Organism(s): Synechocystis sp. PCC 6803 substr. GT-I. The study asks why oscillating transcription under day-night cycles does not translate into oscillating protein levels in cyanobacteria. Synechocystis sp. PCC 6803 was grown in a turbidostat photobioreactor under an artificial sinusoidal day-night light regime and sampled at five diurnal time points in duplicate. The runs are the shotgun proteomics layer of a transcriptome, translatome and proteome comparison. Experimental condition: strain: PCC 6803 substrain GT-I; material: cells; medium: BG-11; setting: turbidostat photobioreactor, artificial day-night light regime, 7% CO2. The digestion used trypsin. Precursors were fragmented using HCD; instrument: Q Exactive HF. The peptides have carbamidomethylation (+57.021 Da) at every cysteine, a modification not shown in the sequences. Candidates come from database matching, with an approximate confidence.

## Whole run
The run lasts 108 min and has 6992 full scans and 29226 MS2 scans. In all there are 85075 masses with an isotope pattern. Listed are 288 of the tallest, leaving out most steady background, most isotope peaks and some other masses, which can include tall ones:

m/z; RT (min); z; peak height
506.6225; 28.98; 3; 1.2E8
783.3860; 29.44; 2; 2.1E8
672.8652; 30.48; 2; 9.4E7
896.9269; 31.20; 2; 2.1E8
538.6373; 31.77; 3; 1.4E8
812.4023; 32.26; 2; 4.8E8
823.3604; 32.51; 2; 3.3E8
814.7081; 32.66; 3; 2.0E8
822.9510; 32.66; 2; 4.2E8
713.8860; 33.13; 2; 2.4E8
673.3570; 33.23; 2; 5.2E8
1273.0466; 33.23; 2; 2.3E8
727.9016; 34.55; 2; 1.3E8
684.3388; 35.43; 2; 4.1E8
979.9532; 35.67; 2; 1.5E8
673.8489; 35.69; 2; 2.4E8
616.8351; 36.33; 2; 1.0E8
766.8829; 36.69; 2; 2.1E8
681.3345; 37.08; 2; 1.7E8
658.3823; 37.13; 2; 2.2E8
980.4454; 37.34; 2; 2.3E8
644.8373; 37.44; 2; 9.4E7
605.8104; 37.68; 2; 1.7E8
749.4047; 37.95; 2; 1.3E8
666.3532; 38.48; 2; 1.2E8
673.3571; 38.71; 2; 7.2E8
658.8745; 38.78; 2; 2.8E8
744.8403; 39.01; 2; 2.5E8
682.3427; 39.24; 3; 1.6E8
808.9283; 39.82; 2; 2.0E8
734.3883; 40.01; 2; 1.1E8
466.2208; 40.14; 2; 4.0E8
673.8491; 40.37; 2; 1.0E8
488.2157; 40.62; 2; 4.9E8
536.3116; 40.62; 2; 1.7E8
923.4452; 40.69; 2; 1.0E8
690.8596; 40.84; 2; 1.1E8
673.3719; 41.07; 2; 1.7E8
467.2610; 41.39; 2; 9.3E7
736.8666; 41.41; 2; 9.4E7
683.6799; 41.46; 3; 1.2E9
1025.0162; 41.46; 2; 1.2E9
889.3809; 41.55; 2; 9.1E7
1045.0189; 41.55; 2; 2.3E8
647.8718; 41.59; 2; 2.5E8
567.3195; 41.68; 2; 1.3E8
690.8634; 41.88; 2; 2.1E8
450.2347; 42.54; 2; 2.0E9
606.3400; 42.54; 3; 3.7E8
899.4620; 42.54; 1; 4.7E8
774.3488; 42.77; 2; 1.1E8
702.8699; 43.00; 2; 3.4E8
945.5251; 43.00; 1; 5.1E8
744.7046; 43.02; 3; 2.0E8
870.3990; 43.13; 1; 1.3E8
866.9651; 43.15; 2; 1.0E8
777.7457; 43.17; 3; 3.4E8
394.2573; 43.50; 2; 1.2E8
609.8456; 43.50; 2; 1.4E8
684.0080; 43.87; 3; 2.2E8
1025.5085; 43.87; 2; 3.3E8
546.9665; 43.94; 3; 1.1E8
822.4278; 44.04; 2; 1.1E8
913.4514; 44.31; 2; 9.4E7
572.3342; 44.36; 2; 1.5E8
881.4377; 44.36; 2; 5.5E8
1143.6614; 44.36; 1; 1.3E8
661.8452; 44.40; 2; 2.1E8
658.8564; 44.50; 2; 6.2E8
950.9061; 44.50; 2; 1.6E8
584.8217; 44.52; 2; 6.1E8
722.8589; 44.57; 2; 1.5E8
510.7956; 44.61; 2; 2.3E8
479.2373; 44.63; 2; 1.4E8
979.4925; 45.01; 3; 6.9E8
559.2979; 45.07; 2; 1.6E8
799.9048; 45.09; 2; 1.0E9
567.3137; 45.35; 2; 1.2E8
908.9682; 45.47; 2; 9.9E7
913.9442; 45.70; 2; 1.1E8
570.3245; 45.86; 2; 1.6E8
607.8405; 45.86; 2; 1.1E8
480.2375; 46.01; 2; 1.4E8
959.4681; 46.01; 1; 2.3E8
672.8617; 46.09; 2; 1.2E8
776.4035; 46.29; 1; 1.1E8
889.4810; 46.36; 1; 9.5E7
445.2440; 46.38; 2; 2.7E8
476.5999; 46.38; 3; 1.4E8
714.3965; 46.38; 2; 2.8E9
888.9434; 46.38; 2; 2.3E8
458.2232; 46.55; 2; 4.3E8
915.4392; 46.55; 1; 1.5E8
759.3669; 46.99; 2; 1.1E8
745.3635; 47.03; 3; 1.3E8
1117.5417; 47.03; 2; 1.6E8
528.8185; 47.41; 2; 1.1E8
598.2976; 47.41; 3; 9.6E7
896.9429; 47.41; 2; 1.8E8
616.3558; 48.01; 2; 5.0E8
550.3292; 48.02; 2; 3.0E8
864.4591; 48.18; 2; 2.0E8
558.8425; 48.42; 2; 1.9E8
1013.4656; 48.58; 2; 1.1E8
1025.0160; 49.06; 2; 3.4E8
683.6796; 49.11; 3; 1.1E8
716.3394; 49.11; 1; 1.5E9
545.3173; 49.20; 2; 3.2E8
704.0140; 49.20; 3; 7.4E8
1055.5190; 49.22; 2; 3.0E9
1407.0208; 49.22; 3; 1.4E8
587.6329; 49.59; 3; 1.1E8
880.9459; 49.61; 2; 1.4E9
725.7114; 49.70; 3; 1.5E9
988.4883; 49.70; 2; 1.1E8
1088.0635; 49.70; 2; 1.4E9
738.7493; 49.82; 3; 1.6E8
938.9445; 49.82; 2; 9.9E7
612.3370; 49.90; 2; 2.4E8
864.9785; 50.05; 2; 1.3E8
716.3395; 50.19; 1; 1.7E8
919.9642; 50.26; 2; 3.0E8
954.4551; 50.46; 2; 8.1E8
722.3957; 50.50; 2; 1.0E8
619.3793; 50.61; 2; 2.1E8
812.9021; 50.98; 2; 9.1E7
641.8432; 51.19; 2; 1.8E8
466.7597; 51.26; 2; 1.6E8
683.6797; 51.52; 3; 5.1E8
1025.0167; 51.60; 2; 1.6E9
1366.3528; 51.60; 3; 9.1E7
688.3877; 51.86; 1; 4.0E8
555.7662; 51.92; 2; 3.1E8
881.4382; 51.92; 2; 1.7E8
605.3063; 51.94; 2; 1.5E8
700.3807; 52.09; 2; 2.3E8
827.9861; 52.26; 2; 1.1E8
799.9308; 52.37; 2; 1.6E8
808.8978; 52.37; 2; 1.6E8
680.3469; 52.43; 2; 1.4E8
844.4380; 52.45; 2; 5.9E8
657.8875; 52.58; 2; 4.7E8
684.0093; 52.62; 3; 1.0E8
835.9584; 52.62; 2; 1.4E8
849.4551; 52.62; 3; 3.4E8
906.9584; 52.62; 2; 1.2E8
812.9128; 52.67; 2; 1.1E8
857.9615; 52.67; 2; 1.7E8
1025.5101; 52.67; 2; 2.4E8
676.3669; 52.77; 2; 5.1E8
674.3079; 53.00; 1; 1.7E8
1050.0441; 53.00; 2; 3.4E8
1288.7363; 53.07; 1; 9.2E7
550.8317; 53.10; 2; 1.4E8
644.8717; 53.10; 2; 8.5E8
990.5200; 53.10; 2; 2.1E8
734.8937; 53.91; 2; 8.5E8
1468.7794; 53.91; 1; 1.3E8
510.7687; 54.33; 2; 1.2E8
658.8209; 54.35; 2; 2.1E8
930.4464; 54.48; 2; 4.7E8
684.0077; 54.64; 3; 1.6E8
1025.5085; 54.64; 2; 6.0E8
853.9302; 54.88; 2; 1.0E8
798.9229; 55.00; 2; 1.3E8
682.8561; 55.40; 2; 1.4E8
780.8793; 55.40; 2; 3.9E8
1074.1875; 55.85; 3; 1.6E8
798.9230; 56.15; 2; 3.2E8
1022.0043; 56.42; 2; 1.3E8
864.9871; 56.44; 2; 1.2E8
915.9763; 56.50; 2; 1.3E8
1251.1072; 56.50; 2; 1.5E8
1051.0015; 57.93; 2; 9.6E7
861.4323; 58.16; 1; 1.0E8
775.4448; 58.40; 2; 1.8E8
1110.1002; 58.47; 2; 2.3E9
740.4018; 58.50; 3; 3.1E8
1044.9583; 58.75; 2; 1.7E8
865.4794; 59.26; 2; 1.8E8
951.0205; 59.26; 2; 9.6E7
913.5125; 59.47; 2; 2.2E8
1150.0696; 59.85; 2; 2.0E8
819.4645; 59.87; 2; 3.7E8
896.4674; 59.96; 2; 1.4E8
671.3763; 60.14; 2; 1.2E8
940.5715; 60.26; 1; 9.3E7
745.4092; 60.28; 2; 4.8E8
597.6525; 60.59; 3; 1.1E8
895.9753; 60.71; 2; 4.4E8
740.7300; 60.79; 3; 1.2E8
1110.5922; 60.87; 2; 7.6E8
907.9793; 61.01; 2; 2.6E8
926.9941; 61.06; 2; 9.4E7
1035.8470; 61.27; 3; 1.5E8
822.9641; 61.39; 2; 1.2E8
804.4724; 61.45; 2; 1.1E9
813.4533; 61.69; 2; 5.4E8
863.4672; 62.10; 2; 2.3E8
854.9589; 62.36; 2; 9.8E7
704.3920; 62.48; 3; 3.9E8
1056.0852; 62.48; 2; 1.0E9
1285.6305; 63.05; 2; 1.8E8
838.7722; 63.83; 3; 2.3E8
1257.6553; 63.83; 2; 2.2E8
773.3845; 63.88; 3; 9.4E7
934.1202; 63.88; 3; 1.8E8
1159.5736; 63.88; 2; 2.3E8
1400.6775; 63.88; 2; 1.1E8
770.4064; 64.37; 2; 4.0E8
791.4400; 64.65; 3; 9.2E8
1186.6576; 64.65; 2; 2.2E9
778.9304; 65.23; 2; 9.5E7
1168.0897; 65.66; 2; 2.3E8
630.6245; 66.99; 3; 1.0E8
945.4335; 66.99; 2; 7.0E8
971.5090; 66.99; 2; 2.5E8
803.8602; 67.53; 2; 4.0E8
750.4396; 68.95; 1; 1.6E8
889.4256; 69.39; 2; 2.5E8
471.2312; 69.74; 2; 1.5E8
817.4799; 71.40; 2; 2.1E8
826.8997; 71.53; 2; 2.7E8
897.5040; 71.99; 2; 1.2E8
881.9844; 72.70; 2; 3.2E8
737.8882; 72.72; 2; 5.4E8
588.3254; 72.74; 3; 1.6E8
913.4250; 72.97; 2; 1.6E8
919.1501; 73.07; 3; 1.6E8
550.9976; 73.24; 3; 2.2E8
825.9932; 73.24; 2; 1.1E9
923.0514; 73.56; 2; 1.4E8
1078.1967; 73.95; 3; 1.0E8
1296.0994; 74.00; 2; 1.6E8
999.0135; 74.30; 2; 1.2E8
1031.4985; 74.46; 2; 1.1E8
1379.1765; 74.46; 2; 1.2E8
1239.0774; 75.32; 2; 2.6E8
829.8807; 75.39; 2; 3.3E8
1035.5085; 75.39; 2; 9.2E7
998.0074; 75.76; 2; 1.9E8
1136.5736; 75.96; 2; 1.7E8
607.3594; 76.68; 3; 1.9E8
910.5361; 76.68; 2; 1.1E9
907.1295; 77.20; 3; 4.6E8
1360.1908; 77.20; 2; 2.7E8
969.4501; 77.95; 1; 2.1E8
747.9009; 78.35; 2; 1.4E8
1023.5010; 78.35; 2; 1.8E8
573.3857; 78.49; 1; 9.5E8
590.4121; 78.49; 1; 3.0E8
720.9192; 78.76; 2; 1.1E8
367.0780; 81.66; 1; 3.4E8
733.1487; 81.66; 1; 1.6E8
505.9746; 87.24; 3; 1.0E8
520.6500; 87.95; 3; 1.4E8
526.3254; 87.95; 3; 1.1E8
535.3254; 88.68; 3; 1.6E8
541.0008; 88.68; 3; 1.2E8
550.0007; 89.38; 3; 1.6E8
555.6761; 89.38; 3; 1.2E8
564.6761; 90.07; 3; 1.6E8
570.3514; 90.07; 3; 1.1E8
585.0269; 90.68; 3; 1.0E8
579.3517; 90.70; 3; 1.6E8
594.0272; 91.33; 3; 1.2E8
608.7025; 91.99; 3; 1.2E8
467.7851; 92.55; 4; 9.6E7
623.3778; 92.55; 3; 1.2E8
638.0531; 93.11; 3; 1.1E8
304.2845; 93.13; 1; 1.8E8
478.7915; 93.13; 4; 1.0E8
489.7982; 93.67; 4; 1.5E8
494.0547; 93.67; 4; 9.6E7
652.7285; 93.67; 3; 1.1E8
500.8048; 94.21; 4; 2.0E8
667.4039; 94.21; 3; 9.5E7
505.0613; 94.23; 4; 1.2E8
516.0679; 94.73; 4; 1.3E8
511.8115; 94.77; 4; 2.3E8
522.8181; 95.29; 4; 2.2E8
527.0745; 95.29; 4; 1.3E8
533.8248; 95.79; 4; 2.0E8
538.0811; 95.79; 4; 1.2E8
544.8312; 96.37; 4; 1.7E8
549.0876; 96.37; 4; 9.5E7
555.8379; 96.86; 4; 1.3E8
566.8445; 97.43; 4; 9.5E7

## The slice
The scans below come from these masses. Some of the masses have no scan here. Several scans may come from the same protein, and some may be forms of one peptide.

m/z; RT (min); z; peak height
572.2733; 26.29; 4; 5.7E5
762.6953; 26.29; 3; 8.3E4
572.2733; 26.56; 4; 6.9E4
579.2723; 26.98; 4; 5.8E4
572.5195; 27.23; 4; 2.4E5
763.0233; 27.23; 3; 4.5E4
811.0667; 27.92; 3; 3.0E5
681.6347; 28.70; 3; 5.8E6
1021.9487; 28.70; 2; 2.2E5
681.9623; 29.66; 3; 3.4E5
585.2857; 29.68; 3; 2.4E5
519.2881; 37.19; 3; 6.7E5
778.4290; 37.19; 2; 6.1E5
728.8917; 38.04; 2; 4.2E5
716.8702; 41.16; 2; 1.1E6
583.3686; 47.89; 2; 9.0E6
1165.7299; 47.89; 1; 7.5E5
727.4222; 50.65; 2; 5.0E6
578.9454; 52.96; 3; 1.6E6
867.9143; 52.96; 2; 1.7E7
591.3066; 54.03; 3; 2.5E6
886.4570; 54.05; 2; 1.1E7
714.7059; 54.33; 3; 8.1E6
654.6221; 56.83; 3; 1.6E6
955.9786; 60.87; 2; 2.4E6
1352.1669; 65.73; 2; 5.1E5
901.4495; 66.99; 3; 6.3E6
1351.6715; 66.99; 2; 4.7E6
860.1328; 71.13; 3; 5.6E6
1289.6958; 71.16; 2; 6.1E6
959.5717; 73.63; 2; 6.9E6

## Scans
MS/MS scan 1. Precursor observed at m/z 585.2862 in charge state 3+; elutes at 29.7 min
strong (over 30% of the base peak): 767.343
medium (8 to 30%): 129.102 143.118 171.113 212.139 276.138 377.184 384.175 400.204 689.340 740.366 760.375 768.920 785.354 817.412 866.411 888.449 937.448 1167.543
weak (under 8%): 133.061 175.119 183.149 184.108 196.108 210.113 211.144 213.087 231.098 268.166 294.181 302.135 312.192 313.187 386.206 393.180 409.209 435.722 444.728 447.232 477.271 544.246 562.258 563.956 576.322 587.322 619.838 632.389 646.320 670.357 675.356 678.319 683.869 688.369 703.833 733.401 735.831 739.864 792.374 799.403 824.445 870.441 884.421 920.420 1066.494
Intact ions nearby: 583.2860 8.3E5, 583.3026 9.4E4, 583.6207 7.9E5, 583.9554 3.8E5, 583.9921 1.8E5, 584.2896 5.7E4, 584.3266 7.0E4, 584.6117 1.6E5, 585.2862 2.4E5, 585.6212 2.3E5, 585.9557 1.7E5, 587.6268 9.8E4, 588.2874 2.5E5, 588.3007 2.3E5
Putative peptide: AVLDSM(ox)ELQM(ox)TAERK
Match probability: 0.60
Competing matches: other 0.40
From: Uncharacterized protein slr1128 (slr1128, P72655), if the peptide is right
Peaks accounted for: {"129.102": "y1-H2O+", "143.118": "a2+", "171.113": "b2+", "563.956": "precursor-CH4SO+++", "587.322": "y5-NH3+", "646.320": "y11-CH4SO++", "678.319": "y11++", "703.833": "y12-CH4SO++", "735.831": "y12++", "760.375": "y13-CH4SO++", "792.374": "y13++"}

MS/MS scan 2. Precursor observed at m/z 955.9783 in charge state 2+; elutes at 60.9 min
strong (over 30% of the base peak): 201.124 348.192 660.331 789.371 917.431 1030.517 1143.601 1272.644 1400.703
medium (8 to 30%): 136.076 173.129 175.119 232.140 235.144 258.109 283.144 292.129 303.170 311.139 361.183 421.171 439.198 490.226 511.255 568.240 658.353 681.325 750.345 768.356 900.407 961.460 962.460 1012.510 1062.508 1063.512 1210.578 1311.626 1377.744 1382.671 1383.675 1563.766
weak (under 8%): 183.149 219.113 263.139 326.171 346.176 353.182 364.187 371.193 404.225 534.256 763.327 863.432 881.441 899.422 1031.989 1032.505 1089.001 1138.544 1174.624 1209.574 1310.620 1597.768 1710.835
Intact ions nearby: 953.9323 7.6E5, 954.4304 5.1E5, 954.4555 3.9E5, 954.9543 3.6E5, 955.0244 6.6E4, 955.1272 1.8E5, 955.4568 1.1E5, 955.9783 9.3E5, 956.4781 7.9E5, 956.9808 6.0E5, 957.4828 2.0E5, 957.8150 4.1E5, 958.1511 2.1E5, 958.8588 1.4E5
Putative peptide: SLFYQEIIQEGLEEGR
Match probability: 0.99
From: Sll1542 protein (sll1542, P74675)
Peaks accounted for: {"136.076": "Imm-Y", "173.129": "a2+", "175.119": "y1+", "201.124": "b2+", "232.140": "y2+", "258.109": "int(QE)", "283.144": "int(FY-CO)", "292.129": "int(YQ)", "311.139": "int(FY)", "348.192": "b3+", "353.182": "int(QEI-H2O)", "361.183": "y3+", "371.193": "int(QEI)", "421.171": "int(YQE)", "439.198": "int(FYQ)", "490.226": "y4+", "511.255": "b4+", "534.256": "int(YQEI)", "568.240": "int(FYQE)", "660.331": "y6+", "750.345": "b6-H2O+", "768.356": "b6+", "789.371": "y7+", "863.432": "b7-H2O+", "881.441": "b7+", "899.422": "y8-H2O+", "900.407": "y8-NH3+", "917.431": "y8+", "1012.510": "y9-H2O+", "1030.517": "y9+", "1143.601": "y10+", "1272.644": "y11+", "1383.675": "y12-NH3+", "1400.703": "y12+", "1563.766": "y13+", "1710.835": "y14+"}
Apparently also in the isolation window: YVTYATFTGDASVLEDR, charge 2, m/z 954.46; its peaks: b2+ 263.139, b3+ 364.187, y9+ 961.460, y10+ 1062.508, y11+ 1209.574, y12+ 1310.620

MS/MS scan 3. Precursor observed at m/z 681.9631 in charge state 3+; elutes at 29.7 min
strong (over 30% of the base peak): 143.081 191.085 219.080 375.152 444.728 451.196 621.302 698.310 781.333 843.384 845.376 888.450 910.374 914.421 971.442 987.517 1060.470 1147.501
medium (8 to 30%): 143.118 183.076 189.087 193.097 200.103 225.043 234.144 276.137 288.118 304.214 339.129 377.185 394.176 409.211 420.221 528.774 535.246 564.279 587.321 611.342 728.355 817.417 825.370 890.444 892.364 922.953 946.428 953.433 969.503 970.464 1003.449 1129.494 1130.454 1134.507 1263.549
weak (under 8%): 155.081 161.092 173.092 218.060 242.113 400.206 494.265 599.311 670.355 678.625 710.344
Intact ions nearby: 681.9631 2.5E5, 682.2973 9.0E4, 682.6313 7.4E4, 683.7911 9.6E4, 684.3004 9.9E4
Putative peptide: EDVREVN(deam)AGYECGIGCSK
Match probability: 0.99
From: Translation initiation factor IF-2 (infB, P72689)
Peaks accounted for: {"234.144": "y2+", "242.113": "b4-NH3++", "394.176": "y3+", "451.196": "y4+", "564.279": "y5+", "621.302": "y6+", "710.344": "b6-H2O+", "728.355": "b6+", "781.333": "y7+", "825.370": "b7-H2O+", "843.384": "b7+", "892.364": "y8-H2O+", "910.374": "y8+", "914.421": "b8+", "953.433": "b9-H2O+", "971.442": "b9+", "1130.454": "y10+", "1134.507": "b10+", "1263.549": "b11+"}

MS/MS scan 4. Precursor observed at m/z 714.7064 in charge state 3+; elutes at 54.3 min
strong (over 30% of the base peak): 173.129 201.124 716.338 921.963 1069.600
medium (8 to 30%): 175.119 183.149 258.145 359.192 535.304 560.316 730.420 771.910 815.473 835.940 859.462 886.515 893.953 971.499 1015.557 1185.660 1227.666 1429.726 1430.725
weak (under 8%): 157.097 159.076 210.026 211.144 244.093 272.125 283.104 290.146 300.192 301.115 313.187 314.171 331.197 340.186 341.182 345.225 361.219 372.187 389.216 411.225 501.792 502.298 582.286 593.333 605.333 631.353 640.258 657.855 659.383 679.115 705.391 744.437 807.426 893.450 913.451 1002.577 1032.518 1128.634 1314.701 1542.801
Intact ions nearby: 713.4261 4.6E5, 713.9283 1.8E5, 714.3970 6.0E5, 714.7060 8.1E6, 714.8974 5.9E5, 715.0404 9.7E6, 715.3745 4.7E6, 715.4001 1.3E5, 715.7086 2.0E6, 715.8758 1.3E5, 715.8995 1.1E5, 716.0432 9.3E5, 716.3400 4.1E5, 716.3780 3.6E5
Putative peptide: SIVGDGALDEGLEAALNKVDR
Match probability: 0.99
From: Uncharacterized protein slr1128 (slr1128, P72655)
Peaks accounted for: {"157.097": "int(VG)", "173.129": "a2+", "175.119": "y1+", "201.124": "b2+", "244.093": "int(DGA)", "272.125": "int(VGD)", "290.146": "y2+", "300.192": "b3+", "301.115": "int(GDGA)", "314.171": "int(LEA)", "372.187": "y3-NH3+", "389.216": "y3+", "582.286": "b7-H2O+", "593.333": "y11++", "631.353": "y5+", "657.855": "y12++", "744.437": "y6+", "771.910": "y14++", "807.426": "y15++", "815.473": "y7+", "835.940": "y16++", "886.515": "y8+", "893.450": "y17++", "893.953": "y17++ iso1", "913.451": "y18-NH3++", "921.963": "y18++", "971.499": "y19++", "1015.557": "y9+", "1128.634": "y10+", "1185.660": "y11+", "1314.701": "y12+", "1429.726": "y13+", "1430.725": "y13+ iso1", "1542.801": "y14+"}
Apparently also in the isolation window: SLGTPIEAVAQSVR, charge 2, m/z 714.40; its peaks: b3+ 258.145, b4+ 359.192, y3+ 361.219, y5+ 560.316, y6+ 659.383, y7+ 730.420, y8+ 859.462, y10+ 1069.600, y12+ 1227.666

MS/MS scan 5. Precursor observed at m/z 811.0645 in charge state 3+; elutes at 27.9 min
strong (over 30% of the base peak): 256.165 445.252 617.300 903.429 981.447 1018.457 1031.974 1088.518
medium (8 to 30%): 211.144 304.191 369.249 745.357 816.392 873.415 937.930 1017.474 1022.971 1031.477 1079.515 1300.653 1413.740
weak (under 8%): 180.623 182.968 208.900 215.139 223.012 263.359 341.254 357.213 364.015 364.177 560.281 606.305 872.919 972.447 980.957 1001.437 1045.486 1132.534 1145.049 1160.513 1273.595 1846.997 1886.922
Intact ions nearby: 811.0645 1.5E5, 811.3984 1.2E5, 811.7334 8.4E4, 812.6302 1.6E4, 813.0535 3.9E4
Putative peptide: AAILTSEGQRDSAIN(deam)SAQGDAQAR
Match probability: 0.99
From: Uncharacterized protein slr1128 (slr1128, P72655)
Peaks accounted for: {"215.139": "int(LT)", "256.165": "b3+", "341.254": "a4+", "364.177": "y7-H2O++", "369.249": "b4+", "445.252": "y4+", "560.281": "y5+", "606.305": "b12-H2O++", "617.300": "y6+", "745.357": "y7+", "816.392": "y8+", "873.415": "y17++", "903.429": "y9+", "937.930": "y18++", "972.447": "y19-H2O++", "981.447": "y19++", "1001.437": "y10-NH3+", "1018.457": "y10+", "1022.971": "y20-H2O++", "1031.974": "y20++", "1079.515": "y21-H2O++", "1088.518": "y21++", "1145.049": "y22++", "1300.653": "b13+", "1413.740": "b14+"}

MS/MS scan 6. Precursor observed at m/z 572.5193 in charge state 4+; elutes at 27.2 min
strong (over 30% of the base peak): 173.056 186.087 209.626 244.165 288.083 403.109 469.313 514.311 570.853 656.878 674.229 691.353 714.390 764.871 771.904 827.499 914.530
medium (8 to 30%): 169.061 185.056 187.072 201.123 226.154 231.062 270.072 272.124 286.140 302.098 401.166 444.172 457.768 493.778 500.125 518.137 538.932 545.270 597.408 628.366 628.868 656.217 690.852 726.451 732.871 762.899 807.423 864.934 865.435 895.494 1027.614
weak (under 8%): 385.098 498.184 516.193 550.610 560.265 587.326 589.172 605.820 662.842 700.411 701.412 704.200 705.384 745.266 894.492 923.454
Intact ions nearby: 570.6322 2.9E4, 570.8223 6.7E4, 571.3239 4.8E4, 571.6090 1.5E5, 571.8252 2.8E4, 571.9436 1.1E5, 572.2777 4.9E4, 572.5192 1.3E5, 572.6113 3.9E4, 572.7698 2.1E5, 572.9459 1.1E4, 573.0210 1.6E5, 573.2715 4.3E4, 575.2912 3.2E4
Putative peptide: GVDGDN(deam)DADDGDLLSTEKPKPK
Match probability: 0.95
From: Translation initiation factor IF-2 (infB, P72689)
Peaks accounted for: {"173.056": "int(DG)", "187.072": "int(DA)", "201.123": "int(LS)", "226.154": "y2-H2O+", "231.062": "int(DN(deam))", "244.165": "y2+", "272.124": "b3+", "286.140": "int(GDL)", "288.083": "int(DGD)", "302.098": "int(N(deam)DA)", "401.166": "int(DGDL)", "403.109": "int(DGDN(deam))", "444.172": "b5+", "457.768": "y8++", "469.313": "y4+", "514.311": "y9++", "570.853": "y10++", "597.408": "y5+", "628.366": "y11++", "656.217": "b7-H2O+", "656.878": "y12++", "674.229": "b7+", "705.384": "y13-H2O++", "714.390": "y13++", "726.451": "y6+", "745.266": "b8+", "762.899": "y14-H2O++", "771.904": "y14++", "807.423": "y15++", "827.499": "y7+", "864.934": "y16++", "865.435": "y16++ iso1", "914.530": "y8+", "1027.614": "y9+"}

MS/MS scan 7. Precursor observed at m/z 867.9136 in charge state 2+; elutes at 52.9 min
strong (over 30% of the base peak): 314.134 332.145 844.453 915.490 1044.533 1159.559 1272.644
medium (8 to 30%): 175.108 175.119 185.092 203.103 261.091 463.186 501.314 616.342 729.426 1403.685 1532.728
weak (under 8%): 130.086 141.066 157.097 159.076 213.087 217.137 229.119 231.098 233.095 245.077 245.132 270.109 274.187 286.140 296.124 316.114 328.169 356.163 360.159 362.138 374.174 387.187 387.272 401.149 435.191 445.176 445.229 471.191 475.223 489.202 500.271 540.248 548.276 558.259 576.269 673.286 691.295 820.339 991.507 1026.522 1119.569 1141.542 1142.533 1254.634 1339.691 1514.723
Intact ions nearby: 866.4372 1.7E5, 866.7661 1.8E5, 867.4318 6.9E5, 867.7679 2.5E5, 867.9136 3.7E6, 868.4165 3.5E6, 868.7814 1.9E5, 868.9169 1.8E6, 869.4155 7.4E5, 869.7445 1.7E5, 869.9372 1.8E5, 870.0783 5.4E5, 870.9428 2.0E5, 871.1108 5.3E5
Putative peptide: TTEMLDEADLDNLVR
Match probability: 0.99
From: Translation initiation factor IF-2 (infB, P72689)
Peaks accounted for: {"175.108": "a2+", "175.119": "y1+", "185.092": "b2-H2O+", "203.103": "b2+", "213.087": "int(TE-H2O)", "217.137": "int(ML-CO)", "229.119": "int(LD)", "231.098": "int(TE)", "233.095": "int(EM-CO)", "245.077": "int(DE)", "245.132": "int(ML)", "261.091": "int(EM)", "274.187": "y2+", "314.134": "b3-H2O+", "316.114": "int(DEA)", "332.145": "b3+", "356.163": "int(EML-H2O)", "360.159": "int(MLD)", "362.138": "int(TEM)", "374.174": "int(EML)", "387.272": "y3+", "435.191": "a4+", "445.176": "b4-H2O+", "463.186": "b4+", "475.223": "int(TEML)", "489.202": "int(EMLD)", "501.314": "y4+", "548.276": "a5+", "558.259": "b5-H2O+", "576.269": "b5+", "616.342": "y5+", "673.286": "b6-H2O+", "691.295": "b6+", "729.426": "y6+", "820.339": "b7+", "844.453": "y7+", "915.490": "y8+", "1026.522": "y9-H2O+", "1044.533": "y9+", "1141.542": "y10-H2O+", "1142.533": "y10-NH3+", "1159.559": "y10+", "1254.634": "y11-H2O+", "1272.644": "y11+", "1403.685": "y12+", "1514.723": "y13-H2O+", "1532.728": "y13+"}

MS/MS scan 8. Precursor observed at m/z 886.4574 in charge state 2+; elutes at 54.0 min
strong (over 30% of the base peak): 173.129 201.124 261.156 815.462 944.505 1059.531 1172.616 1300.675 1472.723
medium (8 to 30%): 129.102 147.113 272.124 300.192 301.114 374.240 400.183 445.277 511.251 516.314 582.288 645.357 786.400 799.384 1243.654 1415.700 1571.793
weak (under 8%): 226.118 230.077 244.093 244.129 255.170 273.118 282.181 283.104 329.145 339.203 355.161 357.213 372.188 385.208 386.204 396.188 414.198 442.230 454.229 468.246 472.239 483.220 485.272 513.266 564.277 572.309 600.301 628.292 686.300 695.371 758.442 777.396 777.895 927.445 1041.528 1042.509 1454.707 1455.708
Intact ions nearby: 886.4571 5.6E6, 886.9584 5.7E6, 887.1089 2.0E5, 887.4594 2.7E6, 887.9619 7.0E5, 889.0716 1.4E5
Relative to scan 4, the neutral mass is about 370.20 Da lighter. Shared peaks include scan 4's b2+ and b3+. Shifted by that mass: scan 4's y5+ to 261.156 (y2+ here), y6+ to 374.240 (y3+ here), y7+ to 445.277 (y4+ here), y8+ to 516.314 (y5+ here), y9+ to 645.357 (y6+ here).
Putative peptide: SIVGDGALDEGLEAALNK
Match probability: 0.99
From: Uncharacterized protein slr1128 (slr1128, P72655)
Peaks accounted for: {"129.102": "y1-H2O+", "147.113": "y1+", "173.129": "a2+", "201.124": "b2+", "230.077": "int(GDG)", "244.093": "int(DGA)", "244.129": "y2-NH3+", "261.156": "y2+", "272.124": "int(VGD)", "282.181": "b3-H2O+", "300.192": "b3+", "301.114": "int(GDGA)", "329.145": "int(VGDG)", "339.203": "b4-H2O+", "357.213": "b4+", "374.240": "y3+", "385.208": "int(IVGD)", "445.277": "y4+", "454.229": "b5-H2O+", "472.239": "b5+", "511.251": "b6-H2O+", "516.314": "y5+", "582.288": "b7-H2O+", "600.301": "b7+", "645.357": "y6+", "695.371": "b8-H2O+", "758.442": "y7+", "777.396": "y16-H2O++", "777.895": "y16-H2O++ iso1", "786.400": "y16++", "815.462": "y8+", "944.505": "y9+", "1041.528": "y10-H2O+", "1042.509": "y10-NH3+", "1059.531": "y10+", "1172.616": "y11+", "1243.654": "y12+", "1300.675": "y13+", "1415.700": "y14+", "1454.707": "y15-H2O+", "1455.708": "y15-NH3+", "1472.723": "y15+", "1571.793": "y16+"}

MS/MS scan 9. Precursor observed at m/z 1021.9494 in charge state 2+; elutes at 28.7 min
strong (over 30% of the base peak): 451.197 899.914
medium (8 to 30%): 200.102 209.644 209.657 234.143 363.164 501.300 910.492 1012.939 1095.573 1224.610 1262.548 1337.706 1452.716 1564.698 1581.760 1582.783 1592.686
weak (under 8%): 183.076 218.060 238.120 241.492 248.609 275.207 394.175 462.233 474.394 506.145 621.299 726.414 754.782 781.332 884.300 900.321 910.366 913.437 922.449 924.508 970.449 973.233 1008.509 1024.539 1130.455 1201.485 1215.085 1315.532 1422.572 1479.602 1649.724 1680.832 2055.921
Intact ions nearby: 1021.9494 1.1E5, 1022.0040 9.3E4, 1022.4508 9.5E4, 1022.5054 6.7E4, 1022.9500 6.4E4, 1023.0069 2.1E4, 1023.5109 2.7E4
Compared with scan 3, this peptide measures about 0.98 Da lighter. Shared peaks include that scan's y2+, y3+, y4+, y6+, y7+, y8+ and y10+. Moved by the same mass: scan 3's b8+ to 913.437, b9+ to 970.449, b11+ to 1262.548.
Putative peptide: EDVREVNAGYECGIGCSK
Match probability: 0.99
From: Translation initiation factor IF-2 (infB, P72689)
Peaks accounted for: {"218.060": "int(CG)", "234.143": "y2+", "394.175": "y3+", "451.197": "y4+", "621.299": "y6+", "781.332": "y7+", "899.914": "y16++", "910.366": "y8+", "913.437": "b8+", "970.449": "b9+", "1012.939": "precursor-H2O++", "1130.455": "y10+", "1201.485": "y11+", "1262.548": "b11+", "1315.532": "y12+", "1422.572": "b12+", "1479.602": "b13+", "1564.698": "a14+", "1592.686": "b14+", "1649.724": "b15+"}

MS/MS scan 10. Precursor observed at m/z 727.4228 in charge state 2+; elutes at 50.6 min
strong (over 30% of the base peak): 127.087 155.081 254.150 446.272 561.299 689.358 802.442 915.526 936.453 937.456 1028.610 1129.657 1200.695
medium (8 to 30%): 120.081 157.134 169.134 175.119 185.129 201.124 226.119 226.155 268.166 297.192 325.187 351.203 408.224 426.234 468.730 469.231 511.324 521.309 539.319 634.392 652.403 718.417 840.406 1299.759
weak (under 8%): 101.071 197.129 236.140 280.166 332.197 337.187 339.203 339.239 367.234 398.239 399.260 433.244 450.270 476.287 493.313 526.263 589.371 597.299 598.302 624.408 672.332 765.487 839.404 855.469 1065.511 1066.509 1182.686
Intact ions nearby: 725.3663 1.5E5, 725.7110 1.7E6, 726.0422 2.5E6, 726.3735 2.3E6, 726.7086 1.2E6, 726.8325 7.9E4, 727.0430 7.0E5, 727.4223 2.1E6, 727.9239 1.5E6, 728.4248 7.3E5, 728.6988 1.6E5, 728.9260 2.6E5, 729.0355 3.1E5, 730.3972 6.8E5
Putative peptide: GPVATLLIQN(deam)GTLR
Match probability: 0.99
From: Translation initiation factor IF-2 (infB, P72689)
Peaks accounted for: {"101.071": "Imm-Q", "127.087": "a2+", "155.081": "b2+", "169.134": "int(PV-CO)", "175.119": "y1+", "197.129": "int(PV)", "226.155": "a3+", "236.140": "b3-H2O+", "254.150": "b3+", "268.166": "int(PVA)", "297.192": "a4+", "325.187": "b4+", "398.239": "a5+", "399.260": "int(ATLL)", "408.224": "b5-H2O+", "426.234": "b5+", "446.272": "y4+", "511.324": "a6+", "521.309": "b6-H2O+", "539.319": "b6+", "561.299": "y5+", "624.408": "a7+", "634.392": "b7-H2O+", "652.403": "b7+", "672.332": "y6-NH3+", "689.358": "y6+", "718.417": "precursor-H2O++", "765.487": "b8+", "802.442": "y7+", "915.526": "y8+", "1028.610": "y9+", "1129.657": "y10+", "1182.686": "y11-H2O+", "1200.695": "y11+", "1299.759": "y12+"}

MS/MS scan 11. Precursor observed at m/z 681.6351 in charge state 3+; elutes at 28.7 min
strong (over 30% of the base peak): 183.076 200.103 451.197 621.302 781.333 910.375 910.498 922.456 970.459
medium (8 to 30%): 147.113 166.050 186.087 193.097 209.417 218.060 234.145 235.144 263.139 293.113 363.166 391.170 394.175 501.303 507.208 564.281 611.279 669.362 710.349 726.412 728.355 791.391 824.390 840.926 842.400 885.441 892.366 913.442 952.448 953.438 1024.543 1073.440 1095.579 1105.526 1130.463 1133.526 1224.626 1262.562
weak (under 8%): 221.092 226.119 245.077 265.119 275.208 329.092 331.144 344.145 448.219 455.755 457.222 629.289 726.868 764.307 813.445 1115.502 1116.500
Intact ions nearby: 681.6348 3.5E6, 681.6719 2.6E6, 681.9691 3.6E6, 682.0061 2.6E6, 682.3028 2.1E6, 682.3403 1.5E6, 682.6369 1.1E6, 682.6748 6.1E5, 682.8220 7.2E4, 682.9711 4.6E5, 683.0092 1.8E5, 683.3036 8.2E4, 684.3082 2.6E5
Same neutral mass as scan 9, at another charge and at about the same time. The peaks in common include that scan's b11+, y2+, y3+, y4+, y6+, y7+, y8+ and y10+.
Putative peptide: EDVREVNAGYECGIGCSK
Match probability: 0.99
From: Translation initiation factor IF-2 (infB, P72689)
Peaks accounted for: {"147.113": "y1+", "186.087": "int(NA)", "193.097": "int(GY-CO)", "218.060": "int(CG)", "221.092": "int(GY)", "234.145": "y2+", "245.077": "b2+", "265.119": "int(YE-CO)", "293.113": "int(YE)", "331.144": "int(CGI)", "344.145": "b3+", "391.170": "y7++", "394.175": "y3+", "448.219": "b8-H2O++", "451.197": "y4+", "457.222": "b8++", "564.281": "y5+", "611.279": "b5-H2O+", "621.302": "y6+", "629.289": "b5+", "710.349": "b6-H2O+", "728.355": "b6+", "764.307": "y7-NH3+", "781.333": "y7+", "824.390": "b7-H2O+", "842.400": "b7+", "885.441": "a8+", "892.366": "y8-H2O+", "910.375": "y8+", "913.442": "b8+", "952.448": "b9-H2O+", "953.438": "b9-NH3+", "970.459": "b9+", "1073.440": "y9+", "1105.526": "a10+", "1115.502": "b10-H2O+", "1116.500": "b10-NH3+", "1130.463": "y10+", "1133.526": "b10+", "1262.562": "b11+"}
Apparently also in the isolation window: AQYVEDIEANPSPQPEKK, charge 3, m/z 681.67; its peaks: b2+ 200.103, y2+ 275.208, b3+ 363.166, y4+ 501.303, y6+ 726.412, y7+ 813.445, y8+ 910.498, y9+ 1024.543, y10+ 1095.579, y11+ 1224.626

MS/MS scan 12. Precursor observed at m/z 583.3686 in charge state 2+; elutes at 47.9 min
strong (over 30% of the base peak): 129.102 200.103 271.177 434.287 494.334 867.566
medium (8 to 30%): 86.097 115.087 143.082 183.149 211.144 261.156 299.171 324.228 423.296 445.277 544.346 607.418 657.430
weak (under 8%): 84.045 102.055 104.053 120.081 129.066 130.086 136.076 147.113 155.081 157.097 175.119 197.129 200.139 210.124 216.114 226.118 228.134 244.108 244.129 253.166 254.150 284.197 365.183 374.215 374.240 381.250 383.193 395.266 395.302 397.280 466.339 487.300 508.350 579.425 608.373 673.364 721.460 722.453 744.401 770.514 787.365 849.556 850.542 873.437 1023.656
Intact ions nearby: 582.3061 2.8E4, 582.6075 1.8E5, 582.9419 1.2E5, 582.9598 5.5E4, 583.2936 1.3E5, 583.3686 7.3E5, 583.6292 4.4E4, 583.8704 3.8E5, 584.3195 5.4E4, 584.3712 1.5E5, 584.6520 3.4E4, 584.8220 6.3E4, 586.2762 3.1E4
Putative peptide: AAGVPLIVAINK
Match probability: 0.99
From: Translation initiation factor IF-2 (infB, P72689)
Peaks accounted for: {"86.097": "Imm-L/I", "115.087": "a2+", "129.066": "int(AG)", "129.102": "y1-H2O+", "130.086": "y1-NH3+", "143.082": "b2+", "147.113": "y1+", "157.097": "int(GV)", "183.149": "int(PL-CO)", "197.129": "int(VP)", "200.103": "b3+", "200.139": "int(IN-CO)", "211.144": "int(PL)", "228.134": "int(IN)", "244.129": "y2-NH3+", "254.150": "int(GVP)", "261.156": "y2+", "271.177": "a4+", "284.197": "int(IVA)", "299.171": "b4+", "324.228": "int(PLI)", "374.240": "y3+", "397.280": "int(LIVA)", "423.296": "int(VPLI)", "434.287": "y8++", "445.277": "y4+", "494.334": "int(PLIVA)", "544.346": "y5+", "607.418": "int(PLIVAI)", "657.430": "y6+", "721.460": "b8+", "770.514": "y7+", "850.542": "y8-NH3+", "867.566": "y8+", "1023.656": "y10+"}

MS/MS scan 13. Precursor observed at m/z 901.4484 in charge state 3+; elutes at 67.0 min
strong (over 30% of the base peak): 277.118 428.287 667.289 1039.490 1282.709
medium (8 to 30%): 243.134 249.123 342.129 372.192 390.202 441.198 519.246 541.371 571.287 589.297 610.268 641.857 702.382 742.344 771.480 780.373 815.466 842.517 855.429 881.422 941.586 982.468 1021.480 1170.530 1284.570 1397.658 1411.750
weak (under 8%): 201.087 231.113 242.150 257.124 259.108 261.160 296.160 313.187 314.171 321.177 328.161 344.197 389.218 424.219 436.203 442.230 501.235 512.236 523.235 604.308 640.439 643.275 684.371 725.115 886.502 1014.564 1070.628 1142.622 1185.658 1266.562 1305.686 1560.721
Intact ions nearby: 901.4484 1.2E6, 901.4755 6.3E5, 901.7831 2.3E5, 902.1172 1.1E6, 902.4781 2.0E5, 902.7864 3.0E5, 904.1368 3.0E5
Putative peptide: EALQFLLAQQYLNMGTTIGSSDSSK
Match probability: 0.99
From: Uncharacterized protein slr1128 (slr1128, P72655)
Peaks accounted for: {"201.087": "b2+", "242.150": "int(LQ)", "257.124": "int(QQ)", "261.160": "int(FL)", "296.160": "b3-H2O+", "313.187": "int(ALQ)", "314.171": "b3+", "321.177": "y3+", "328.161": "int(AQQ)", "389.218": "int(LQF)", "424.219": "b4-H2O+", "436.203": "y4+", "442.230": "b4+", "523.235": "y5+", "571.287": "b5-H2O+", "589.297": "b5+", "610.268": "y6+", "667.289": "y7+", "684.371": "b6-H2O+", "702.382": "b6+", "780.373": "y8+", "815.466": "b7+", "881.422": "y9+", "886.502": "b8+", "982.468": "y10+", "1014.564": "b9+", "1021.480": "y11-H2O+", "1039.490": "y11+", "1142.622": "b10+", "1170.530": "y12+", "1266.562": "y13-H2O+", "1284.570": "y13+", "1305.686": "b11+", "1397.658": "y14+", "1560.721": "y15+"}
Apparently also in the isolation window: EFLEPDEVAMVLPALK, charge 2, m/z 900.98; its peaks: b2+ 277.118, b3+ 390.202, y4+ 428.287, b4+ 519.246, y5+ 541.371, y6+ 640.439, y7+ 771.480, y8+ 842.517, y9+ 941.586, y10+ 1070.628, y11+ 1185.658, y12+ 1282.709, y13+ 1411.750

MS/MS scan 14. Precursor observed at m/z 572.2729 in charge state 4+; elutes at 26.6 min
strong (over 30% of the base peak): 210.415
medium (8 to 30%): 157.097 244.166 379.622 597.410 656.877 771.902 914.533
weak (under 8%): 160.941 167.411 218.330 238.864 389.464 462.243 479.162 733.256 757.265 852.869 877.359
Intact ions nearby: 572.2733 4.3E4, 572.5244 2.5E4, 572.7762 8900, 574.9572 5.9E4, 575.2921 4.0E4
Relative to scan 6, the neutral mass is about 0.99 Da lighter. Shared peaks include scan 6's y2+, y5+, y8+, y12++ and y14++.
Putative peptide: GVDGDNDADDGDLLSTEKPKPK
Match probability: 0.90
From: Translation initiation factor IF-2 (infB, P72689)
Peaks accounted for: {"157.097": "b2+", "244.166": "y2+", "597.410": "y5+", "656.877": "y12++", "771.902": "y14++", "914.533": "y8+"}

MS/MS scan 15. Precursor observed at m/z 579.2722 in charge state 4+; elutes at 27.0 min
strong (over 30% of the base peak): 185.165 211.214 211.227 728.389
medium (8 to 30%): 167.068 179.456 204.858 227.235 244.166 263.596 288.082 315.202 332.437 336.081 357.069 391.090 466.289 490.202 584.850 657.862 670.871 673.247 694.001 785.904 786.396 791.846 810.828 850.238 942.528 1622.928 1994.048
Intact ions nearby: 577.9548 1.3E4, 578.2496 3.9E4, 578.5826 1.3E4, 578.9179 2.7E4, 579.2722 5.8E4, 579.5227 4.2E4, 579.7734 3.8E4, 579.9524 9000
Putative peptide: GVDGDNDADDGDLLS(fo)TEKPKPK
Match probability: 0.20
Competing matches: GVDGDNDADDGDLLST(fo)EKPKPK 0.15; other 0.65
From: Translation initiation factor IF-2 (infB, P72689), if the peptide is right
Peaks accounted for (top candidate): {"244.166": "y2+", "288.082": "int(DGD)", "584.850": "y10++", "670.871": "y12++", "673.247": "b7+", "728.389": "y13++", "785.904": "y14++", "942.528": "y8+"}

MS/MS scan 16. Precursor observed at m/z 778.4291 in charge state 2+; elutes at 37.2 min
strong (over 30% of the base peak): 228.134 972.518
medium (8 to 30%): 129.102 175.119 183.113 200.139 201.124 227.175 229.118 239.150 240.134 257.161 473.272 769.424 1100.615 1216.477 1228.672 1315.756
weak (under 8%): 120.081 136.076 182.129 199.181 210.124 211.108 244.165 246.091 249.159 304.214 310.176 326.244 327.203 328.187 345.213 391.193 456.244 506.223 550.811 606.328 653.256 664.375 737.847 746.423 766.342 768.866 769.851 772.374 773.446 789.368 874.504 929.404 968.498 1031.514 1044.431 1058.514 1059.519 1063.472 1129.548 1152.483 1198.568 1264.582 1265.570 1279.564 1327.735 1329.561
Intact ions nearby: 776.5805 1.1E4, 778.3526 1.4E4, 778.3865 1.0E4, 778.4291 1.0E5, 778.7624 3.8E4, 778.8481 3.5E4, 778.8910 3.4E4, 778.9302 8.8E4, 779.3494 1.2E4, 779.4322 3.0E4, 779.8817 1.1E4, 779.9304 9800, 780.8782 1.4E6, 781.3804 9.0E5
Putative peptide: EVVQKPEVIMLDR
Match probability: 0.99
From: Translation initiation factor IF-2 (infB, P72689)
Peaks accounted for: {"175.119": "y1+", "200.139": "int(VQ-CO)", "201.124": "a2+", "211.108": "b2-H2O+", "228.134": "int(VQ)", "229.118": "b2+", "257.161": "int(QK)", "310.176": "b3-H2O+", "327.203": "int(VVQ)", "328.187": "b3+", "456.244": "b4+", "550.811": "y9++", "606.328": "y10-NH3++", "664.375": "y11++", "746.423": "y6+", "769.424": "precursor-H2O++", "972.518": "y8+", "1100.615": "y9+", "1228.672": "y10+", "1327.735": "y11+"}

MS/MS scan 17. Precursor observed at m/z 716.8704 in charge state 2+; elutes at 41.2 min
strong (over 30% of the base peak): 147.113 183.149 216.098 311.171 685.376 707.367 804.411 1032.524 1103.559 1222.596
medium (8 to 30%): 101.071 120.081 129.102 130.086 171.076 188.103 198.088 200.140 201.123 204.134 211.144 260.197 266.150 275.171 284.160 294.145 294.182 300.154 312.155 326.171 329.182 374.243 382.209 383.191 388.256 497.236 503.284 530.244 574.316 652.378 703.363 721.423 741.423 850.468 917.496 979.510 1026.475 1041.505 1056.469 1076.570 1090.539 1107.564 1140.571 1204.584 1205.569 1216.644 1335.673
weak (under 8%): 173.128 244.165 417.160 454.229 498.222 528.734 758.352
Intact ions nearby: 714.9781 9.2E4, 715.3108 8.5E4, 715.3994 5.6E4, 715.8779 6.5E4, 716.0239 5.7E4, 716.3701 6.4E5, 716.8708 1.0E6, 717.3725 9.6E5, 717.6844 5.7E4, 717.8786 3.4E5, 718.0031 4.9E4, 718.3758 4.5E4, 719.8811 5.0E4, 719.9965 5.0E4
Putative peptide: PIDQEEFNTVIK
Match probability: 0.99
From: CheY subfamily (sll0039, Q55447)
Peaks accounted for: {"101.071": "Imm-Q", "120.081": "Imm-F", "129.102": "y1-H2O+", "130.086": "y1-NH3+", "147.113": "y1+", "183.149": "a2+", "211.144": "b2+", "260.197": "y2+", "326.171": "b3+", "454.229": "b4+", "721.423": "y6+", "850.468": "y7+", "979.510": "y8+", "1056.469": "b9-H2O+", "1090.539": "y9-NH3+", "1107.564": "y9+", "1204.584": "y10-H2O+", "1205.569": "y10-NH3+", "1222.596": "y10+", "1335.673": "y11+"}

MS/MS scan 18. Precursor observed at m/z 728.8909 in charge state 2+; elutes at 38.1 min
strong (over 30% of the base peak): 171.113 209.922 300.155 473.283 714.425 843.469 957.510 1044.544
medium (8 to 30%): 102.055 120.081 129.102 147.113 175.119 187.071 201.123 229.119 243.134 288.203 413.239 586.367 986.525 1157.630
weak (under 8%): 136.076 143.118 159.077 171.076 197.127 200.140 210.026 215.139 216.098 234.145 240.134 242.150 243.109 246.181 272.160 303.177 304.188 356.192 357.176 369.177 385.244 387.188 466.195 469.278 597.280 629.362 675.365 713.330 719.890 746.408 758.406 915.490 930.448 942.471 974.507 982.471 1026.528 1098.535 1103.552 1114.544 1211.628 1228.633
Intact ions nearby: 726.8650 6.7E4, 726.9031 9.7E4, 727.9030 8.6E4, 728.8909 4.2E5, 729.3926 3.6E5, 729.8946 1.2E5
Putative peptide: LGELSNEQIGQIR
Match probability: 0.99
From: Sll1542 protein (sll1542, P74675)
Peaks accounted for: {"102.055": "Imm-E", "143.118": "a2+", "159.077": "int(GE-CO)", "171.113": "b2+", "175.119": "y1+", "187.071": "int(GE)", "201.123": "int(LS)", "215.139": "int(EL-CO)", "242.150": "int(QI)", "243.134": "int(EL)", "272.160": "a3+", "288.203": "y2+", "300.155": "b3+", "385.244": "a4+", "387.188": "int(GELS)", "413.239": "b4+", "473.283": "y4+", "586.367": "y5+", "714.425": "y6+", "719.890": "precursor-H2O++", "843.469": "y7+", "957.510": "y8+", "1026.528": "y9-H2O+", "1044.544": "y9+", "1157.630": "y10+"}

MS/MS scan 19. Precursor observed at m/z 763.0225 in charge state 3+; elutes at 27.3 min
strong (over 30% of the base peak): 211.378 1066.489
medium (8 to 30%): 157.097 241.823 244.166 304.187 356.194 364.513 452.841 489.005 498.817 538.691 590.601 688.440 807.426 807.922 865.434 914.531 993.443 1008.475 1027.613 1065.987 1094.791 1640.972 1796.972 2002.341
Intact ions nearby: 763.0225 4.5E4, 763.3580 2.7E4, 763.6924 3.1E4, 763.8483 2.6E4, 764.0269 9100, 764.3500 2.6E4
The same neutral mass as scan 6, at another charge and at about the same time. The peaks in common include that scan's y2+, y8+, y9+ and y15++.
Putative peptide: GVDGDN(deam)DADDGDLLSTEKPKPK
Match probability: 0.90
From: Translation initiation factor IF-2 (infB, P72689)
Peaks accounted for: {"157.097": "b2+", "244.166": "y2+", "807.426": "y15++", "807.922": "y15++ iso1", "914.531": "y8+", "1008.475": "y19++", "1027.613": "y9+", "1065.987": "y20++", "1066.489": "y20++ iso1"}

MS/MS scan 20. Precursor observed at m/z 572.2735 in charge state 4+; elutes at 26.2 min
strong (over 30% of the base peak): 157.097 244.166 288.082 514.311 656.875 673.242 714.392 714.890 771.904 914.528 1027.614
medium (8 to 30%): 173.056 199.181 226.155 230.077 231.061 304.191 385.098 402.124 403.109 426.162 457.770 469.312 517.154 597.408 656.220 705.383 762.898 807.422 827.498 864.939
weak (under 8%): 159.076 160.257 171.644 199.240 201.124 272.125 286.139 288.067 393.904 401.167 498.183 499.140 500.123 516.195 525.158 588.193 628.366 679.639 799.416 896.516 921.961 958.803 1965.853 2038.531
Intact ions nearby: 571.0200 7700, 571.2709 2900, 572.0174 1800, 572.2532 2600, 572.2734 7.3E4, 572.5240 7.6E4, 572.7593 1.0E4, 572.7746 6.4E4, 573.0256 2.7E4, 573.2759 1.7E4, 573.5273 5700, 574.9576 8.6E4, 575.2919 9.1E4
The same precursor as scan 14 and at about the same time. Recurring here: that scan's b2+, y2+, y5+, y8+, y12++ and y14++.
Putative peptide: GVDGDNDADDGDLLSTEKPKPK
Match probability: 0.99
From: Translation initiation factor IF-2 (infB, P72689)
Peaks accounted for: {"157.097": "b2+", "173.056": "int(DG)", "201.124": "int(LS)", "226.155": "y2-H2O+", "230.077": "int(DN)", "231.061": "int(DD)", "244.166": "y2+", "272.125": "b3+", "286.139": "int(GDL)", "288.082": "int(DGD)", "401.167": "int(DGDL)", "402.124": "int(DGDN)", "403.109": "int(DDGD)", "426.162": "b5-H2O+", "457.770": "y8++", "469.312": "y4+", "514.311": "y9++", "597.408": "y5+", "628.366": "y11++", "656.220": "b7-NH3+", "656.875": "y12++", "673.242": "b7+", "705.383": "y13-H2O++", "714.392": "y13++", "714.890": "y13++ iso1", "762.898": "y14-H2O++", "771.904": "y14++", "807.422": "y15++", "827.498": "y7+", "864.939": "y16++", "896.516": "y8-H2O+", "914.528": "y8+", "921.961": "y17++", "1027.614": "y9+"}

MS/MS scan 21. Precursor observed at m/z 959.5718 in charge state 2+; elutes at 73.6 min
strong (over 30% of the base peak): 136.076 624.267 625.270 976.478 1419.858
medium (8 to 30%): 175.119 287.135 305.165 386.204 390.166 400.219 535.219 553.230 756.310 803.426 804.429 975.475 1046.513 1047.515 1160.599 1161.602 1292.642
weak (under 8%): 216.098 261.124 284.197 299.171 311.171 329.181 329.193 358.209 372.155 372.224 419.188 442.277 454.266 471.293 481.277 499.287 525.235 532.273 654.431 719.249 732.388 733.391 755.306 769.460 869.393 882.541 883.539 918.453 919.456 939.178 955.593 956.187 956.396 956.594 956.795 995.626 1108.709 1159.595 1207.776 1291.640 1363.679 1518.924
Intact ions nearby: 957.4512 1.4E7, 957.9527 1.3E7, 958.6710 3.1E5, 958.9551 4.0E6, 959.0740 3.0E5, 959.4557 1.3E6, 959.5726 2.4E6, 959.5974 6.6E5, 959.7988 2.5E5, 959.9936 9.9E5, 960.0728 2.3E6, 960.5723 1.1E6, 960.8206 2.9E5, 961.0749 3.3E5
Putative peptide: LSQAVPDVIILDIVLPGR
Match probability: 0.99
From: CheY subfamily (sll0039, Q55447)
Peaks accounted for: {"175.119": "y1+", "287.135": "int(SQA)", "299.171": "int(QAV)", "311.171": "b3-H2O+", "329.181": "b3+", "329.193": "y3+", "372.224": "a4+", "386.204": "int(SQAV)", "400.219": "b4+", "442.277": "y4+", "471.293": "a5+", "481.277": "b5-H2O+", "499.287": "b5+", "654.431": "y6+", "769.460": "y7+", "882.541": "y8+", "883.539": "y8+ iso1", "995.626": "y9+", "1108.709": "y10+", "1207.776": "y11+", "1419.858": "y13+", "1518.924": "y14+"}

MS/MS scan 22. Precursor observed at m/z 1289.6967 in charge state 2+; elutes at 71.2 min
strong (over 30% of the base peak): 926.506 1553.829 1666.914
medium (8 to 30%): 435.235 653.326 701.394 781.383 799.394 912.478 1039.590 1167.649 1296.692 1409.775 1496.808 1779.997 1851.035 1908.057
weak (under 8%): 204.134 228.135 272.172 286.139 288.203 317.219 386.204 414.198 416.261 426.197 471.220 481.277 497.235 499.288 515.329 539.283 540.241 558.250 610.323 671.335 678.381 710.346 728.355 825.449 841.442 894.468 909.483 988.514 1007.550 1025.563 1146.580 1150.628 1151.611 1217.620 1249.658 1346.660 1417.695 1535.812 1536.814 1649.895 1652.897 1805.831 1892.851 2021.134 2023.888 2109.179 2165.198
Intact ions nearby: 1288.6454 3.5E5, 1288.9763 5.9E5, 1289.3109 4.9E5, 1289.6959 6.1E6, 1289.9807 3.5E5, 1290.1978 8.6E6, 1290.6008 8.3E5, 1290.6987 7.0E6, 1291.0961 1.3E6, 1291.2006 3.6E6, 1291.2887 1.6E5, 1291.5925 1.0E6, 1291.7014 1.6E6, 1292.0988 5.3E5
Putative peptide: ADVQGSLGAILGSLEQLPQGEVQIR
Match probability: 0.99
From: Translation initiation factor IF-2 (infB, P72689)
Peaks accounted for: {"228.135": "int(VQ)", "286.139": "b3+", "288.203": "y2+", "386.204": "a4+", "414.198": "b4+", "416.261": "y3+", "471.220": "b5+", "515.329": "y4+", "540.241": "b6-H2O+", "558.250": "b6+", "653.326": "b7-H2O+", "671.335": "b7+", "701.394": "y6+", "710.346": "b8-H2O+", "728.355": "b8+", "781.383": "b9-H2O+", "799.394": "b9+", "825.449": "y15-NH3++", "894.468": "b10-H2O+", "909.483": "y8-NH3+", "912.478": "b10+", "926.506": "y8+", "1007.550": "b11-H2O+", "1025.563": "b11+", "1039.590": "y9+", "1150.628": "y10-NH3+", "1151.611": "b13-H2O+", "1167.649": "y10+", "1296.692": "y11+", "1409.775": "y12+", "1496.808": "y13+", "1535.812": "y14-H2O+", "1536.814": "y14-NH3+", "1553.829": "y14+", "1649.895": "y15-NH3+", "1652.897": "b17+", "1666.914": "y15+", "1779.997": "y16+", "1851.035": "y17+", "1908.057": "y18+", "2021.134": "y19+", "2165.198": "y21+"}
Apparently also in the isolation window: EVASGLMSSDDAAEASAYFDFVIGK, charge 2, m/z 1290.59; its peaks: y2+ 204.134, y3+ 317.219, y6+ 678.381, y8+ 988.514, y10+ 1146.580, y11+ 1217.620, y12+ 1346.660, y13+ 1417.695, y17+ 1805.831, y18+ 1892.851, y19+ 2023.888

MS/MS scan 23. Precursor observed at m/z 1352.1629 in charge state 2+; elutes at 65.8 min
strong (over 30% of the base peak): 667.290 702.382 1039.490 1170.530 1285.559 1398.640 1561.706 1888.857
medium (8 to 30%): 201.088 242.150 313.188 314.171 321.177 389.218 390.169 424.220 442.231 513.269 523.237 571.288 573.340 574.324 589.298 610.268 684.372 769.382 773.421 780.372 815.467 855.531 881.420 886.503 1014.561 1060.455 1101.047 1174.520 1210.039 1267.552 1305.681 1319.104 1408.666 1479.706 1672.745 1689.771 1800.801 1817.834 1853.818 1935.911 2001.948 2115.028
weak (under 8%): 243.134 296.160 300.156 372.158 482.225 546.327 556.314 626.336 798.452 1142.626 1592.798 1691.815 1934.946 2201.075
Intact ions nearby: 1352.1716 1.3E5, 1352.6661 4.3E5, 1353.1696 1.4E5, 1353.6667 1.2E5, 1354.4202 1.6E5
Against scan 13, the neutral mass is about 0.99 Da heavier. Recurring here: that scan's y3+, y5+, y6+, y7+, y8+, y9+, y11+ and y12+. Moved by the same mass: scan 13's y13+ to 1285.559, y14+ to 1398.640, y15+ to 1561.706.
Putative peptide: EALQFLLAQQYLN(deam)MGTTIGSSDSSK
Match probability: 0.99
From: Uncharacterized protein slr1128 (slr1128, P72655)
Peaks accounted for: {"201.088": "b2+", "242.150": "int(LQ)", "296.160": "b3-H2O+", "313.188": "int(ALQ)", "314.171": "b3+", "321.177": "y3+", "389.218": "int(LQF)", "424.220": "b4-H2O+", "442.231": "b4+", "523.237": "y5+", "571.288": "b5-H2O+", "589.298": "b5+", "610.268": "y6+", "667.290": "y7+", "684.372": "b6-H2O+", "702.382": "b6+", "780.372": "y8+", "815.467": "b7+", "881.420": "y9+", "886.503": "b8+", "1014.561": "b9+", "1039.490": "y11+", "1142.626": "b10+", "1170.530": "y12+", "1267.552": "y13-H2O+", "1285.559": "y13+", "1305.681": "b11+", "1398.640": "y14+", "1561.706": "y15+", "1672.745": "y16-NH3+", "1689.771": "y16+", "1800.801": "y17-NH3+", "1817.834": "y17+", "1888.857": "y18+", "2001.948": "y19+", "2115.028": "y20+"}

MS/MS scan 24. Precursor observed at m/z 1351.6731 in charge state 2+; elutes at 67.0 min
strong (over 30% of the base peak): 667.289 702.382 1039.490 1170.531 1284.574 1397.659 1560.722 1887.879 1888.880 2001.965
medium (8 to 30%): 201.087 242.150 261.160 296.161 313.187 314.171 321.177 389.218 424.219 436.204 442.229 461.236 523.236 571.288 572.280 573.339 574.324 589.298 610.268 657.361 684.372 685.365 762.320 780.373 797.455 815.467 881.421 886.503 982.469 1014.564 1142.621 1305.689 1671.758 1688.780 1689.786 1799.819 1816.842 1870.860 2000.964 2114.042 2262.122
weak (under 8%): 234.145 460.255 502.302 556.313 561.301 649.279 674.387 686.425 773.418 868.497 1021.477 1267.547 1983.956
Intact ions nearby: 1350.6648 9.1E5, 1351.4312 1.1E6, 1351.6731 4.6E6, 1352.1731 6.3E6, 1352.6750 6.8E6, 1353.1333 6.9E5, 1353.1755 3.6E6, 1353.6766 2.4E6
Same neutral mass as scan 13, in a different charge state and at about the same time. The peaks in common include that scan's y8+, y9+, y10+, y11+, y12+, y13+, y14+ and y15+.
Putative peptide: EALQFLLAQQYLNMGTTIGSSDSSK
Match probability: 0.99
From: Uncharacterized protein slr1128 (slr1128, P72655)
Peaks accounted for: {"201.087": "b2+", "234.145": "y2+", "242.150": "int(LQ)", "261.160": "int(FL)", "296.161": "b3-H2O+", "313.187": "int(ALQ)", "314.171": "b3+", "321.177": "y3+", "389.218": "int(LQF)", "424.219": "b4-H2O+", "436.204": "y4+", "442.229": "b4+", "460.255": "int(ALQF)", "502.302": "int(LQFL)", "523.236": "y5+", "561.301": "a5+", "571.288": "b5-H2O+", "589.298": "b5+", "610.268": "y6+", "649.279": "y7-H2O+", "667.289": "y7+", "674.387": "a6+", "684.372": "b6-H2O+", "702.382": "b6+", "780.373": "y8+", "797.455": "b7-H2O+", "815.467": "b7+", "868.497": "b8-H2O+", "881.421": "y9+", "886.503": "b8+", "982.469": "y10+", "1014.564": "b9+", "1021.477": "y11-H2O+", "1039.490": "y11+", "1142.621": "b10+", "1170.531": "y12+", "1267.547": "y13-NH3+", "1284.574": "y13+", "1305.689": "b11+", "1397.659": "y14+", "1560.722": "y15+", "1671.758": "y16-NH3+", "1688.780": "y16+", "1689.786": "y16+ iso1", "1799.819": "y17-NH3+", "1816.842": "y17+", "1870.860": "y18-NH3+", "1887.879": "y18+", "1888.880": "y18+ iso1", "2000.964": "y19+", "2001.965": "y19+ iso1", "2114.042": "y20+"}

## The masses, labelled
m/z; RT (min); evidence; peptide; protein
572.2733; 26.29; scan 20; GVDGDNDADDGDLLSTEKPKPK; infB
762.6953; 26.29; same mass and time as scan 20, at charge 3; GVDGDNDADDGDLLSTEKPKPK; infB
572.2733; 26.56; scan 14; GVDGDNDADDGDLLSTEKPKPK; infB
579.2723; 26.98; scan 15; GVDGDNDADDGDLLS(fo)TEKPKPK (only a guess); infB, if the peptide is right
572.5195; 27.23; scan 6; GVDGDN(deam)DADDGDLLSTEKPKPK; infB
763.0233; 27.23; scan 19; GVDGDN(deam)DADDGDLLSTEKPKPK; infB
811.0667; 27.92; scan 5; AAILTSEGQRDSAIN(deam)SAQGDAQAR; slr1128
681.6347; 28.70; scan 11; EDVREVNAGYECGIGCSK; infB
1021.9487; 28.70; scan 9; EDVREVNAGYECGIGCSK; infB
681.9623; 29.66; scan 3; EDVREVN(deam)AGYECGIGCSK; infB
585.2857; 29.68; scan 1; AVLDSM(ox)ELQM(ox)TAERK (uncertain); slr1128, if the peptide is right
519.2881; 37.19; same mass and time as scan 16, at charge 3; EVVQKPEVIMLDR; infB
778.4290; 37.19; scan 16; EVVQKPEVIMLDR; infB
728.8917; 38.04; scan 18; LGELSNEQIGQIR; Sll1542 protein (P74675)
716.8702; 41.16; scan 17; PIDQEEFNTVIK; CheY subfamily (Q55447)
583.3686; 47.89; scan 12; AAGVPLIVAINK; infB
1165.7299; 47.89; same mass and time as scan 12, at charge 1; AAGVPLIVAINK; infB
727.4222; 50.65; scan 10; GPVATLLIQN(deam)GTLR; infB
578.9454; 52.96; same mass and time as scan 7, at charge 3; TTEMLDEADLDNLVR; infB
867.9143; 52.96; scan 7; TTEMLDEADLDNLVR; infB
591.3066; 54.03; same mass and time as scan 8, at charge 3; SIVGDGALDEGLEAALNK; slr1128
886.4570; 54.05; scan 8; SIVGDGALDEGLEAALNK; slr1128
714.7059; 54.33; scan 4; SIVGDGALDEGLEAALNKVDR; slr1128
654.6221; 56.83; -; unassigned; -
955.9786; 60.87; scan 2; SLFYQEIIQEGLEEGR; Sll1542 protein (P74675)
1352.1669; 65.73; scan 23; EALQFLLAQQYLN(deam)MGTTIGSSDSSK; slr1128
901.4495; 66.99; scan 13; EALQFLLAQQYLNMGTTIGSSDSSK; slr1128
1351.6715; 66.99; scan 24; EALQFLLAQQYLNMGTTIGSSDSSK; slr1128
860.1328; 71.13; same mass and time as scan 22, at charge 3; ADVQGSLGAILGSLEQLPQGEVQIR; infB
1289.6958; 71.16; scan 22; ADVQGSLGAILGSLEQLPQGEVQIR; infB
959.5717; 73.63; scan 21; LSQAVPDVIILDIVLPGR; CheY subfamily (Q55447)

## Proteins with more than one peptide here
- Scans 2 and 18: 2 peptides of Sll1542 protein (sll1542, P74675). These scans cover residues 206-221 and 257-269 of its 300 residues.
- Scans 3, 6, 7, 9, 10, 11, 12, 14, 16, 19, 20 and 22: 7 peptides of Translation initiation factor IF-2 (infB, P72689). These scans cover residues 272-293, 404-416, 479-493, 596-607, 687-700, 806-830 and 960-977 of its 1001 residues. Scan 15 may belong here too.
- Scans 4, 5, 8, 13, 23 and 24: 4 peptides of Uncharacterized protein slr1128 (slr1128, P72655). These scans cover residues 184-207, 255-279 and 297-317 of its 321 residues. Scan 1 may belong here too.
- Scans 17 and 21: 2 peptides of CheY subfamily (sll0039, Q55447). These scans cover residues 41-58 and 105-116 of its 119 residues.